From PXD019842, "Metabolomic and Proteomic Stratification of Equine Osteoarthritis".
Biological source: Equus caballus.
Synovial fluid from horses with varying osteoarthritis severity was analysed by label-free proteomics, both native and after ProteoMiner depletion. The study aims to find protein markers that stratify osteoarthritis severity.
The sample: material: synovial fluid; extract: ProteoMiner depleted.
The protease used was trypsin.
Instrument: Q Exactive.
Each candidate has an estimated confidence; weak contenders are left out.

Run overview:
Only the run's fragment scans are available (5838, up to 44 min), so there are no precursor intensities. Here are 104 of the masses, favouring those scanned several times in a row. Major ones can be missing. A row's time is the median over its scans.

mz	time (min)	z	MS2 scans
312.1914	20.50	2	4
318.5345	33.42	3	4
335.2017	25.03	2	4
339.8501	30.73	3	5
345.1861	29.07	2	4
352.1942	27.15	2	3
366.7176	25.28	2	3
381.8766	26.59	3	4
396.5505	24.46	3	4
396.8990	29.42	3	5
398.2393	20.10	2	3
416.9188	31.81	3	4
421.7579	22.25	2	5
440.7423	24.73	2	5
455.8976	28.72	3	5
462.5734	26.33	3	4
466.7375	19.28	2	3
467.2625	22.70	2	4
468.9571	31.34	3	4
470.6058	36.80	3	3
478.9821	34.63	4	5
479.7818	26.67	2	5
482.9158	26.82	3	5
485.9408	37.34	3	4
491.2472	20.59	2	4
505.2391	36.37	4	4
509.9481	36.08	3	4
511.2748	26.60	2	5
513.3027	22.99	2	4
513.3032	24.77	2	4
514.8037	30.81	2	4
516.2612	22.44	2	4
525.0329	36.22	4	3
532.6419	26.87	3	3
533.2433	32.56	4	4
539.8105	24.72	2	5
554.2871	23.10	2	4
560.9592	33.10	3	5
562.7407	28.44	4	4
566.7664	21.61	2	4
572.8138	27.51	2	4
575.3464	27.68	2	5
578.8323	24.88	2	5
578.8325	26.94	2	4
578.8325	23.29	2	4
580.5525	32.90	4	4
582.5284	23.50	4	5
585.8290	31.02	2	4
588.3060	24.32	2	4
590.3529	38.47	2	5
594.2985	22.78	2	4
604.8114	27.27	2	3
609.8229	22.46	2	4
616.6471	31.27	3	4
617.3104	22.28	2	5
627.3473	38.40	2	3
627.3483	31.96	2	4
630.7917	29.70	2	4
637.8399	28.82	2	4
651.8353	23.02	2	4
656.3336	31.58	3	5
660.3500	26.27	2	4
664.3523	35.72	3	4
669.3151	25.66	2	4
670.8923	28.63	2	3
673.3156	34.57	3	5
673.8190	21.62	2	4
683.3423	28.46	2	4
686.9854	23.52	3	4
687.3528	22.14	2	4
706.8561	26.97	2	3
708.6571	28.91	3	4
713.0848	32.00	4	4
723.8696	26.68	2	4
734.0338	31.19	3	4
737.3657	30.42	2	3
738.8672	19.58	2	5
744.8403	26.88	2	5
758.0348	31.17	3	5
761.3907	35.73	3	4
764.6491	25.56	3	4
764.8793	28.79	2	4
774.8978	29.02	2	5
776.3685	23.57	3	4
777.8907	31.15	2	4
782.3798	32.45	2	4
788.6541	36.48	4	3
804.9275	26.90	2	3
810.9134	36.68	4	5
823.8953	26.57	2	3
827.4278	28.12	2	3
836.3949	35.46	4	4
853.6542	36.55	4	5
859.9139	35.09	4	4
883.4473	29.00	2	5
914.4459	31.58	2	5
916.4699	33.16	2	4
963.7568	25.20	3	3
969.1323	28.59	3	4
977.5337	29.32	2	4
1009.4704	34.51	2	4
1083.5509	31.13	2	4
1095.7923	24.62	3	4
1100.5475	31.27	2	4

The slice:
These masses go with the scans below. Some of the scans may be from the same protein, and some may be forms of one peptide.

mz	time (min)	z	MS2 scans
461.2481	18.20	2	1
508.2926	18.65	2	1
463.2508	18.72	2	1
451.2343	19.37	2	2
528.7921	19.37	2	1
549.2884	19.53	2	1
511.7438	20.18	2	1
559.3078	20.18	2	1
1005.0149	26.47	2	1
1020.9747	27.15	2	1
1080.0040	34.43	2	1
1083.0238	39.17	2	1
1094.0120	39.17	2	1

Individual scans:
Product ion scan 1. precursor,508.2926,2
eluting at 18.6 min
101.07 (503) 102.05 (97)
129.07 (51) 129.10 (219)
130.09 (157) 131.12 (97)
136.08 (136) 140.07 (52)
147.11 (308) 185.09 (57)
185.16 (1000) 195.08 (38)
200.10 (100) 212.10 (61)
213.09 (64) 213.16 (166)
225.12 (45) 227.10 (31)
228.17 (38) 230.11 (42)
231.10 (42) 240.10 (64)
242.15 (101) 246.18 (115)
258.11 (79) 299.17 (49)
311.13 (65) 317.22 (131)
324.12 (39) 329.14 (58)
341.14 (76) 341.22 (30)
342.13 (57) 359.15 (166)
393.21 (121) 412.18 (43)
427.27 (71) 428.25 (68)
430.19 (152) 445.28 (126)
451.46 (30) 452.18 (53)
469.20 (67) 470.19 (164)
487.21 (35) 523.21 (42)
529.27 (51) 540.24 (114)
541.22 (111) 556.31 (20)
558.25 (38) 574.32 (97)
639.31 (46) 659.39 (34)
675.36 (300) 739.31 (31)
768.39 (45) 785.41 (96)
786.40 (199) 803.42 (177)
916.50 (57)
Likeliest peptide: VLQTEQAVK
How sure: high
Other candidates: none
Source protein: Mth938 domain-containing protein (AAMDC, A0A9L0TDY1)
Matched peaks:
ion	m/z
a2+	185.16
Q immonium	101.07
y1+	147.11
y6+	675.36
y1-H2O+	129.10
y7-NH3+	786.40
y7+	803.42
b2+	213.16
int QTE	359.15
y1-NH3+	130.09
int TEQA	430.19
y3+	317.22
y4+	445.28
y7-H2O++	393.21
y2+	246.18
int LQ	242.15
int QA	200.10
y5+	574.32
E immonium	102.05
y7-H2O+	785.41
int EQ	258.11
int QTE-H2O	341.14
y4-H2O+	427.27
y4-NH3+	428.25
int EQA-H2O	311.13
int EQ-H2O	240.10
int TE-H2O	213.09
int QT-H2O	212.10
int EQA	329.14
y8+	916.50
int QAV	299.17
int QT	230.11
int TE	231.10
y2-H2O+	228.17
int QTEQ	487.21
b3+	341.22
y5-H2O+	556.31

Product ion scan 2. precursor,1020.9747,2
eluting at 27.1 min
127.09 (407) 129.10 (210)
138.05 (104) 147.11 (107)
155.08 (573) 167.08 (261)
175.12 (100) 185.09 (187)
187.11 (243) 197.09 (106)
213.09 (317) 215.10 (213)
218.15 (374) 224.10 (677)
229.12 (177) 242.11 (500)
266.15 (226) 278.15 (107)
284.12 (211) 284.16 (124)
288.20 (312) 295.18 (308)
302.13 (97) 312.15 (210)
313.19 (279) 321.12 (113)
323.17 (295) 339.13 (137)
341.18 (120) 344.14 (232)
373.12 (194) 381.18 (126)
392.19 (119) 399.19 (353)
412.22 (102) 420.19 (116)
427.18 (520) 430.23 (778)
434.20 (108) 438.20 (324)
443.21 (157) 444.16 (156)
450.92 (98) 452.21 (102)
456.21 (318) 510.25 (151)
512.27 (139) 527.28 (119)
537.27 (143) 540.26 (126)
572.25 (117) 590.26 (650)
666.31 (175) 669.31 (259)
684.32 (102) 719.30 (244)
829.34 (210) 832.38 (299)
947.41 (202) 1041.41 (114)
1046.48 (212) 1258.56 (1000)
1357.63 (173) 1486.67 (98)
Likeliest peptide: GPSVDVEVPDVDLEC[Carbamidomethyl]PDAK
How sure: high
Other candidates: none
Source protein: AHNAK nucleoprotein (AHNAK, A0A3Q2HJF2)
Matched peaks:
ion	m/z
y11+	1258.56
y4+	430.23
b3-H2O+	224.10
y5+	590.26
b2+	155.08
int PDVD	427.18
b3+	242.11
a2+	127.09
y2+	218.15
int PSVD	399.19
b5-H2O+	438.20
b5+	456.21
int PD	213.09
y7+	832.38
b4-H2O+	323.17
a4+	313.19
int PS-H2O	167.08
int PDVDLE	669.31
y6+	719.30
int SV	187.11
int DVE	344.14
int PSV-H2O	266.15
int VD	215.10
y9+	1046.48
int PDA	284.12
int VPD	312.15
y1-H2O+	129.10
y8+	947.41
int C[Carbamidomethyl]PD	373.12
int PS	185.09
int VE	229.12
b7-H2O+	666.31
y12+	1357.63
int VDVE	443.21
int C[Carbamidomethyl]PDA	444.16
b6-H2O+	537.27
int PDVDL	540.26
int PSV	284.16
b4+	341.18
y5-H2O+	572.25
y1+	147.11
y4-H2O+	412.22
b7+	684.32
y13+	1486.67
int SVD	302.13

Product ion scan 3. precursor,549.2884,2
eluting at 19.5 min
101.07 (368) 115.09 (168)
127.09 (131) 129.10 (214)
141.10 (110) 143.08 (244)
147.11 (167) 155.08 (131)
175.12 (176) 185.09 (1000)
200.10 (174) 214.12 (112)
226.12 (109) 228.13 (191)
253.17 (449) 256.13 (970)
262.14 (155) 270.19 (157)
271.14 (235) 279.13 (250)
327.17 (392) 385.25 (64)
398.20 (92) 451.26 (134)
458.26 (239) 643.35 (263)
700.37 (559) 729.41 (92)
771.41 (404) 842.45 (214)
Likeliest peptide: [Acetyl]-AAAAAGPATAQR
How sure: high
Other candidates: none
Source protein: Protein SGT1 homolog (SUGT1, L7MR83)
Matched peaks:
ion	m/z
b2+	185.09
b3+	256.13
y7+	700.37
y8+	771.41
b4+	327.17
Q immonium	101.07
y6+	643.35
int AA	143.08
int AAAG	271.14
y9+	842.45
a3+	228.13
y1+	175.12
int AQ	200.10
int AA-CO	115.09
int GP-CO	127.09
int GP	155.08
int AAA	214.12
int AGP	226.12
b5+	398.20

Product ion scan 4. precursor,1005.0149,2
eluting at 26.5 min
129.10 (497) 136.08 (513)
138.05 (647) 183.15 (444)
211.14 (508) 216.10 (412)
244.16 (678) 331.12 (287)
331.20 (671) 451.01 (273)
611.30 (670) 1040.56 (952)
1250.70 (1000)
Likeliest peptide: AADSGAQSAPLPLEGVDVSPK
How sure: low
Other candidates: none
Source protein: peptidylprolyl isomerase (FKBP4, A0A3Q2HX27), if the peptide is right
Matched peaks:
ion	m/z
y12+	1250.70
y10+	1040.56
y2+	244.16
y3+	331.20
int PLEGVD	611.30
int PL	211.14
y1-H2O+	129.10
int PL-CO	183.15
int QS	216.10
int ADSG	331.12

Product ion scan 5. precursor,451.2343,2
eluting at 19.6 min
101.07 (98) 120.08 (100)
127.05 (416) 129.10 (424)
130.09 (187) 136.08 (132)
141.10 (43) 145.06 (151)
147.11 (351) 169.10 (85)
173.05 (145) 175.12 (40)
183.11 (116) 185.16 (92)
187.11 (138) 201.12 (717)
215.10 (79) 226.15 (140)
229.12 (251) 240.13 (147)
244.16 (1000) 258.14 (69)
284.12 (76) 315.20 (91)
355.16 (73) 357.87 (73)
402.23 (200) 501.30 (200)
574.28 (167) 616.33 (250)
Likeliest peptide: GDLDVSAPK
How sure: high
Other candidates: none
Source protein: AHNAK nucleoprotein (AHNAK, A0A3Q2HJF2)
Matched peaks:
ion	m/z
y2+	244.16
int DL-CO	201.12
y1-H2O+	129.10
y1+	147.11
int DL	229.12
y6+	616.33
y4+	402.23
y5+	501.30
y1-NH3+	130.09
a2+	145.06
b2+	173.05
y2-H2O+	226.15
int VS	187.11
y3+	315.20
int AP	169.10
int DV	215.10
a3+	258.14
int AP-CO	141.10

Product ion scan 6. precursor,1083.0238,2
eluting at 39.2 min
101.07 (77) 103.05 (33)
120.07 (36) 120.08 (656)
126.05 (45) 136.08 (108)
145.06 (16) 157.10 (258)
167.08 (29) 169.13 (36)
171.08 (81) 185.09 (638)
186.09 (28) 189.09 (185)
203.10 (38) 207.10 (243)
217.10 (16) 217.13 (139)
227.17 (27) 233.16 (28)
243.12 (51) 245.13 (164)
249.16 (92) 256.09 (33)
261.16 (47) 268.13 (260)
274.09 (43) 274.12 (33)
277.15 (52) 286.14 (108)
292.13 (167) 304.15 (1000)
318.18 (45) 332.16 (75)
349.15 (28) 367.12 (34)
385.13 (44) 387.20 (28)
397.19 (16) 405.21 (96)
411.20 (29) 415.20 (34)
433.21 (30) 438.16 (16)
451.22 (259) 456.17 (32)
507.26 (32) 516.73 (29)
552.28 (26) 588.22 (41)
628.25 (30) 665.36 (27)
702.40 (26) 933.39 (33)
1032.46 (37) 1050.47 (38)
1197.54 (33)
Likeliest peptide: IYQGSEADSVFSGFLIFPST
How sure: fairly high
Other candidates: none
Source protein: Complement C1q subcomponent subunit A (C1QA, A0A9L0RPF6)
Matched peaks:
ion	m/z
y3+	304.15
F immonium	120.08
int PS	185.09
y4+	451.22
int PS-CO	157.10
y2+	207.10
y2-H2O+	189.09
int YQ	292.13
int FP	245.13
int FP-CO	217.13
Y immonium	136.08
y3-H2O+	286.14
b3+	405.21
a2+	249.16
Q immonium	101.07
int FPS	332.16
b2+	277.15
int FL	261.16
int GFL	318.18
b10+	1050.47
b10-H2O+	1032.46
y1+	120.07
b9-H2O+	933.39
b11+	1197.54
y4-H2O+	433.21
int PS-H2O	167.08
b3-H2O+	387.20
int FL-CO	233.16
int QG	186.09
int YQG	349.15
int LI	227.17
int GS	145.06

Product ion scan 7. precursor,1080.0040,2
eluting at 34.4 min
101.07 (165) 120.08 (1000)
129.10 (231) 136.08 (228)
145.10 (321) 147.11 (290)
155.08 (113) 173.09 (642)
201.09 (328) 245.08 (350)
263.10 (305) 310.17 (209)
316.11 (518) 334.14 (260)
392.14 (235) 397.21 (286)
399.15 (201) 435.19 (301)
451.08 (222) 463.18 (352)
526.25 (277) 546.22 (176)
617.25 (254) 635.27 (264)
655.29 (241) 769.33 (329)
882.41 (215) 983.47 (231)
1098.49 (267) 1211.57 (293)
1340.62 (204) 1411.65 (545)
Likeliest peptide: TAFDEAIAELDTLNEESYK
How sure: high
Other candidates: none
Source protein: Tyrosine 3-monooxygenase/tryptophan 5-monooxygenase activation protein beta (YWHAB, A0A9L0RLM0)
Matched peaks:
ion	m/z
F immonium	120.08
b2+	173.09
y12+	1411.65
int DEA	316.11
int AFDE	463.18
int DE	245.08
y6+	769.33
int EA	201.09
a2+	145.10
int FD	263.10
b4+	435.19
y10+	1211.57
y1+	147.11
y3+	397.21
y4+	526.25
y9+	1098.49
b6+	635.27
int AFD	334.14
b6-H2O+	617.25
y5+	655.29
int FDE	392.14
y1-H2O+	129.10
y8+	983.47
Y immonium	136.08
y7+	882.41
y2+	310.17
y11+	1340.62
b5-H2O+	546.22
b2-H2O+	155.08

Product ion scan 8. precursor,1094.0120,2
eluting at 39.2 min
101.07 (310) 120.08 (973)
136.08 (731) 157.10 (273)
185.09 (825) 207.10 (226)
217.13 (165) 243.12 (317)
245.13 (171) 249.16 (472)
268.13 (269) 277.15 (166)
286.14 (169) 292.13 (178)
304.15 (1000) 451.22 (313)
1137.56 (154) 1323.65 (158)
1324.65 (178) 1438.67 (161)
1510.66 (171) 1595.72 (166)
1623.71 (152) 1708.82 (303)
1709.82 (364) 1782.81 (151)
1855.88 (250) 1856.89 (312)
Likeliest peptide: no confident match

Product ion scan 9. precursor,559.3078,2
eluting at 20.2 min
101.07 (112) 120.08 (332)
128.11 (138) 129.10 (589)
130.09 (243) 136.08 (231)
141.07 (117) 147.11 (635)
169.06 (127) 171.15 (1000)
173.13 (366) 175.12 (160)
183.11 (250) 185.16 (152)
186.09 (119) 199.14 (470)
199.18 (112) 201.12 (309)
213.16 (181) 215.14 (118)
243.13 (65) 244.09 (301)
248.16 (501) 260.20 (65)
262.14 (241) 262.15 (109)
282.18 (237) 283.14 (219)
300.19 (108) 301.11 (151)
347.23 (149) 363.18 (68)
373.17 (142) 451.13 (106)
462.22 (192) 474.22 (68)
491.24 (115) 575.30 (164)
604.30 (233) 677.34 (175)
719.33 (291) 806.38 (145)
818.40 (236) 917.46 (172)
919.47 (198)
Likeliest peptide: VVIESVQDTK
How sure: high
Other candidates: none
Source protein: Collagen alpha-1(XIV) chain (COL14A1, A0A9L0RD15)
Matched peaks:
ion	m/z
a2+	171.15
y1+	147.11
y1-H2O+	129.10
y2+	248.16
b2+	199.14
y1-NH3+	130.09
y8+	919.47
y6+	677.34
y7+	806.38
y4+	491.24
Q immonium	101.07
y4-NH3+	474.22
y3+	363.18
Apparently also in the isolation window: VTVVDVNESR (2+, m/z 559.30): y1+ 175.12, b2+ 201.12, y2+ 262.15, b3+ 300.19, y5+ 604.30, y6+ 719.33, y7+ 818.40, y8+ 917.46

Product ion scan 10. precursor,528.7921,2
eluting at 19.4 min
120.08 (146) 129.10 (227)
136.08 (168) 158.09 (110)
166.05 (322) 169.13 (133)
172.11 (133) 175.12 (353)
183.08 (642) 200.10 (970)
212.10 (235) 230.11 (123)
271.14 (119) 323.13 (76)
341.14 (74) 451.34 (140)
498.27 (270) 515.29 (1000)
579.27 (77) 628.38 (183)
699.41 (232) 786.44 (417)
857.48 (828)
Likeliest peptide: AQASAIPVGSR
How sure: high
Other candidates: none
Source protein: Tubulin folding cofactor B (TBCB, A0A9L0S381)
Matched peaks:
ion	m/z
y5+	515.29
b2+	200.10
y9+	857.48
b2-NH3+	183.08
y8+	786.44
y1+	175.12
y5-NH3+	498.27
int ASA-H2O	212.10
y7+	699.41
y6+	628.38
a2+	172.11
int ASA	230.11
b3+	271.14
y1-NH3+	158.09
b4-NH3+	341.14

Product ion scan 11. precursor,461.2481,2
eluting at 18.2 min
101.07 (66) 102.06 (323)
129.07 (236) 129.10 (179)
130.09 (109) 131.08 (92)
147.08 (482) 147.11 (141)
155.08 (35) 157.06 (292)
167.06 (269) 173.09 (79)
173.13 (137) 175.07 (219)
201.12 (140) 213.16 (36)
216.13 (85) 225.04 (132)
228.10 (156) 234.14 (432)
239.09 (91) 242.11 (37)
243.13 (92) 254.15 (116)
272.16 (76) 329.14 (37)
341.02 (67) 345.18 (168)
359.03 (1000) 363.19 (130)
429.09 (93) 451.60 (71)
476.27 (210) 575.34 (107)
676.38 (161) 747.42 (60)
Likeliest peptide: SSATVLESK
How sure: high
Other candidates: none
Source protein: Bifunctional glutamate/proline--tRNA ligase (EPRS1, A0A3Q2LSB2)
Matched peaks:
ion	m/z
a2+	147.08
y2+	234.14
E immonium	102.06
b2-H2O+	157.06
b2+	175.07
y4+	476.27
y1-H2O+	129.10
y3-H2O+	345.18
y6+	676.38
b3-H2O+	228.10
y1+	147.11
int TV	201.12
int TV-CO	173.13
y3+	363.19
int ATV-H2O	254.15
y1-NH3+	130.09
y5+	575.34
int LE	243.13
y2-H2O+	216.13
int AT	173.09
int ATV	272.16
y7+	747.42
b4-H2O+	329.14
int VL	213.16
int AT-H2O	155.08

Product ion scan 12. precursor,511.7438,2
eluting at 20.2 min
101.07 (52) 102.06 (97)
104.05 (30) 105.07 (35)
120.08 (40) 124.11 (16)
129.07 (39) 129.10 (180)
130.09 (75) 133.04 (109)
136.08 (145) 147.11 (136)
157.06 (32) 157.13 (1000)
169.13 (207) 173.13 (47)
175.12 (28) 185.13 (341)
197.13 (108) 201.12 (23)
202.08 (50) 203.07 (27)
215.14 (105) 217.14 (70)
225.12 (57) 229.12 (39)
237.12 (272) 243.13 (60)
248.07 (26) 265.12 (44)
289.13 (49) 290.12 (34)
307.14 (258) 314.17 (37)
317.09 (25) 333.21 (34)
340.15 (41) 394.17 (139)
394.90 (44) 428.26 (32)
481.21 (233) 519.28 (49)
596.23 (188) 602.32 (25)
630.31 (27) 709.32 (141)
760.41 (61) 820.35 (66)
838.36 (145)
Likeliest peptide: ALELDSSC[Carbamidomethyl]K
How sure: high
Other candidates: none
Source protein: Stress-induced-phosphoprotein 1 (STIP1, F7E1X2)
Matched peaks:
ion	m/z
a2+	157.13
b2+	185.13
y2+	307.14
y4+	481.21
y5+	596.23
y1-H2O+	129.10
y7+	838.36
y6+	709.32
y3+	394.17
y1+	147.11
C(cam) immonium	133.04
int LE-CO	215.14
E immonium	102.06
y1-NH3+	130.09
y7-H2O+	820.35
int LE	243.13
int LE-H2O	225.12
y2-H2O+	289.13
int LD	229.12
b3+	314.17
y2-NH3+	290.12
int DS	203.07
int SC[Carbamidomethyl]	248.07
int LD-CO	201.12

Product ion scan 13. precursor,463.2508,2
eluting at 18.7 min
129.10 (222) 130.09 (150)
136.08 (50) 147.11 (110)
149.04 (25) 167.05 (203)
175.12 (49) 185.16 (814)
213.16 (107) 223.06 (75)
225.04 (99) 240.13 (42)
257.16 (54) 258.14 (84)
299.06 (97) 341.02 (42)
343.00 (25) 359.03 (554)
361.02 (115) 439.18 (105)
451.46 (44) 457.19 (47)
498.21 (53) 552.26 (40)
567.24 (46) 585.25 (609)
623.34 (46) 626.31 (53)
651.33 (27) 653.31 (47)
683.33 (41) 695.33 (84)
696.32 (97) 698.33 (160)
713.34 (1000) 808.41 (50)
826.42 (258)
Likeliest peptide: VISSIEQK + a sodium ion in place of a proton (+21.982 Da) (site open)
How sure: medium
Other candidates: VLSSIEQK + a sodium ion in place of a proton (+21.982 Da) (site open), very low
The sequence fits with Ile and with Leu.
Source protein: Tyrosine 3-monooxygenase/tryptophan 5-monooxygenase activation protein beta (YWHAB, A0A9L0RLM0)
Matched peaks (top candidate):
ion	m/z
y6+	713.34
a2+	185.16
y7+	826.42
y1-H2O+	129.10
y1-NH3+	130.09
y1+	147.11
b2+	213.16
int SSIE[Cation:Na]	439.18
y6-NH3+	696.32
y6-H2O+	695.33
y2-NH3+	258.14
y2-H2O+	257.16
y5+	626.31
y7-H2O+	808.41
a6+	623.34
b6+	651.33

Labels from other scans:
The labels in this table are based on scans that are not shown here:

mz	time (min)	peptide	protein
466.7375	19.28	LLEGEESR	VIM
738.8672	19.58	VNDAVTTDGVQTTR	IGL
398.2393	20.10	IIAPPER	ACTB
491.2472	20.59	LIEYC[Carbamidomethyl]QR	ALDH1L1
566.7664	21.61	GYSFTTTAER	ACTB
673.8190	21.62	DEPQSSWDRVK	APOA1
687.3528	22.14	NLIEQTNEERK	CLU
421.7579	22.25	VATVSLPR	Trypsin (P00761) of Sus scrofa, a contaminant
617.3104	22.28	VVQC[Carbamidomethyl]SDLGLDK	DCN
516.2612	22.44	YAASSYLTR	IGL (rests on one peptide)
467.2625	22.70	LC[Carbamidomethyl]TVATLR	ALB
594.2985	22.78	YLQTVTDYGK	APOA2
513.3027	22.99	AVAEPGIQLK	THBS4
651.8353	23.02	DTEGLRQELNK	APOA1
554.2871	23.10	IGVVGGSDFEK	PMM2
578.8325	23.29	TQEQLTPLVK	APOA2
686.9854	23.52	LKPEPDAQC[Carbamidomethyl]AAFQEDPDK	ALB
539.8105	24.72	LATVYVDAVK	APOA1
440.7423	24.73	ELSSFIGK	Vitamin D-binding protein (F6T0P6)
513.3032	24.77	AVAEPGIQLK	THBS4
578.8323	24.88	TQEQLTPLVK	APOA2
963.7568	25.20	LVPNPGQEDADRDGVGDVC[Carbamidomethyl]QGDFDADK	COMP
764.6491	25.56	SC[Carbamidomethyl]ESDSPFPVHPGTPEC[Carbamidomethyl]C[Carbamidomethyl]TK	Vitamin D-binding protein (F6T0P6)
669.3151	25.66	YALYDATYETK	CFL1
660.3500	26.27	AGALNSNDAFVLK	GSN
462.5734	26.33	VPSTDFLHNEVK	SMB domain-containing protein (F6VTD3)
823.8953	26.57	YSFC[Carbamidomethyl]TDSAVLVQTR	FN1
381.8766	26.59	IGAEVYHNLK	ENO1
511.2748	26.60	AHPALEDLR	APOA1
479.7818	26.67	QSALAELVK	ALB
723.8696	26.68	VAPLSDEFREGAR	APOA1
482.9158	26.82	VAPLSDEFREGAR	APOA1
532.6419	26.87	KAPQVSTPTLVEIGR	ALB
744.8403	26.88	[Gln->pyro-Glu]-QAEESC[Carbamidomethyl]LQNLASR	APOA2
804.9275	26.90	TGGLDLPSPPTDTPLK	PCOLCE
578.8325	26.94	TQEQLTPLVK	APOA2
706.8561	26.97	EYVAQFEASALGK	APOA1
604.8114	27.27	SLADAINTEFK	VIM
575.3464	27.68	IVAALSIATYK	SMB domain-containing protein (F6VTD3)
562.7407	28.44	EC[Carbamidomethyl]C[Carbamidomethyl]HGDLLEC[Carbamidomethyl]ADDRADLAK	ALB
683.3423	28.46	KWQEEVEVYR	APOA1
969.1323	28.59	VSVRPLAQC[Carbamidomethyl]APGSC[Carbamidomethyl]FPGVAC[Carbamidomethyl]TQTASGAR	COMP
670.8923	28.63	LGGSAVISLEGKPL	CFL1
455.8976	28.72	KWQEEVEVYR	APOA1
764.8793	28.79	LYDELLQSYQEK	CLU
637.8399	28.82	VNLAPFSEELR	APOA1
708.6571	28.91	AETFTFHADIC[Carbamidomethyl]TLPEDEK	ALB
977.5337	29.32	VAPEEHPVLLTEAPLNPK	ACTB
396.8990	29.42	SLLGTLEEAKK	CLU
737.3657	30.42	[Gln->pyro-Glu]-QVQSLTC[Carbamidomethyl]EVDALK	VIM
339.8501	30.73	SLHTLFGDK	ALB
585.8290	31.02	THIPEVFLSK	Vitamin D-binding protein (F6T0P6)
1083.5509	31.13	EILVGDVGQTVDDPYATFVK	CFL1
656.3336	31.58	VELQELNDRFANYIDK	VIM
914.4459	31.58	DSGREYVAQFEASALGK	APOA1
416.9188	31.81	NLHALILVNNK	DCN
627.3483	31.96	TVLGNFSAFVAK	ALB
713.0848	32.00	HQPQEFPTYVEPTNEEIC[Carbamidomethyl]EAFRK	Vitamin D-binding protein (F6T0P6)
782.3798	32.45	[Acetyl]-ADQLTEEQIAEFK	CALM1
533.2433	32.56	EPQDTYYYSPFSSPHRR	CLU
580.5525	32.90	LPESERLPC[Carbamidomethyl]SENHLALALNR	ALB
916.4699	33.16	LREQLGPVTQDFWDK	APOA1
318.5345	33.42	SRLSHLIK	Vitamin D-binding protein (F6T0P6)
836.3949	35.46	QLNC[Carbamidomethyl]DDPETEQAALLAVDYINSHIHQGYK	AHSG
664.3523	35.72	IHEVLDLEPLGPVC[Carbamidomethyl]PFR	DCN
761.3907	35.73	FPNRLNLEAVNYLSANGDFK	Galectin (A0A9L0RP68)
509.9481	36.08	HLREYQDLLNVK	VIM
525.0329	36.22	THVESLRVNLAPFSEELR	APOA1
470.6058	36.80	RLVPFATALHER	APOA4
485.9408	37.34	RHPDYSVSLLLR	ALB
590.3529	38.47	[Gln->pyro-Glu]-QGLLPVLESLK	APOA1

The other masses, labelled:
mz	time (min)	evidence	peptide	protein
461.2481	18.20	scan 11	SSATVLESK	EPRS1
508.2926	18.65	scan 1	VLQTEQAVK	AAMDC
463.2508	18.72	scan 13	VISSIEQK plus a sodium ion in place of a proton (+21.982 Da), site not determined (I or L uncertain)	YWHAB
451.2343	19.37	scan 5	GDLDVSAPK	AHNAK
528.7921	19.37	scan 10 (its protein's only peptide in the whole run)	AQASAIPVGSR	TBCB (rests on one peptide)
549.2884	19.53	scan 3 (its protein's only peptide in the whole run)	[Acetyl]-AAAAAGPATAQR	SUGT1 (rests on one peptide)
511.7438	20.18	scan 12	ALELDSSC[Carbamidomethyl]K	STIP1
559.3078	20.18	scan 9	VVIESVQDTK	COL14A1
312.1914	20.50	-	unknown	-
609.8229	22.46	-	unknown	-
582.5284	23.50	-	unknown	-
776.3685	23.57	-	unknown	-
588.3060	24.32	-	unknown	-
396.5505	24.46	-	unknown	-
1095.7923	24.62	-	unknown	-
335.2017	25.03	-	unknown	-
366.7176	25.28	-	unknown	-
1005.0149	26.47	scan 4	AADSGAQSAPLPLEGVDVSPK (uncertain)	FKBP4, if the peptide is right
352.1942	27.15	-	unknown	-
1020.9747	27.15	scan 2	GPSVDVEVPDVDLEC[Carbamidomethyl]PDAK	AHNAK
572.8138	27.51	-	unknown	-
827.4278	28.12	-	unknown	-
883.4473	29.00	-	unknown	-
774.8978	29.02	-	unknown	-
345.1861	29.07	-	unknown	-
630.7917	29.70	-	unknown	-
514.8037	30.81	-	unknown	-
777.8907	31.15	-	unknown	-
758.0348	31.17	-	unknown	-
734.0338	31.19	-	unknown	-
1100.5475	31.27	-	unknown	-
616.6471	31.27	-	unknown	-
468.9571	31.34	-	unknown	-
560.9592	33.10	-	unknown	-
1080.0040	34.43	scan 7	TAFDEAIAELDTLNEESYK	YWHAB
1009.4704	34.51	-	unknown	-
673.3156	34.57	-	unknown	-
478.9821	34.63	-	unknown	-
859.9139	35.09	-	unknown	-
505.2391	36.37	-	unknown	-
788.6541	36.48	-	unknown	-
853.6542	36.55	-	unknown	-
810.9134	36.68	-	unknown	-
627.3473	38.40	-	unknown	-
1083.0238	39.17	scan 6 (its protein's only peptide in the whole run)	IYQGSEADSVFSGFLIFPST	C1QA (rests on one peptide)
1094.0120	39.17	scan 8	unknown	-

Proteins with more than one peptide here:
- Scans 2 and 5: 2 peptides of AHNAK nucleoprotein (AHNAK, A0A3Q2HJF2). These scans cover residues 1083-1091 and 1819-1837 of its 5885 residues.
- Scans 7 and 13: 2 peptides of Tyrosine 3-monooxygenase/tryptophan 5-monooxygenase activation protein beta (YWHAB, A0A9L0RLM0). These scans cover residues 63-70 and 196-214 of its 251 residues.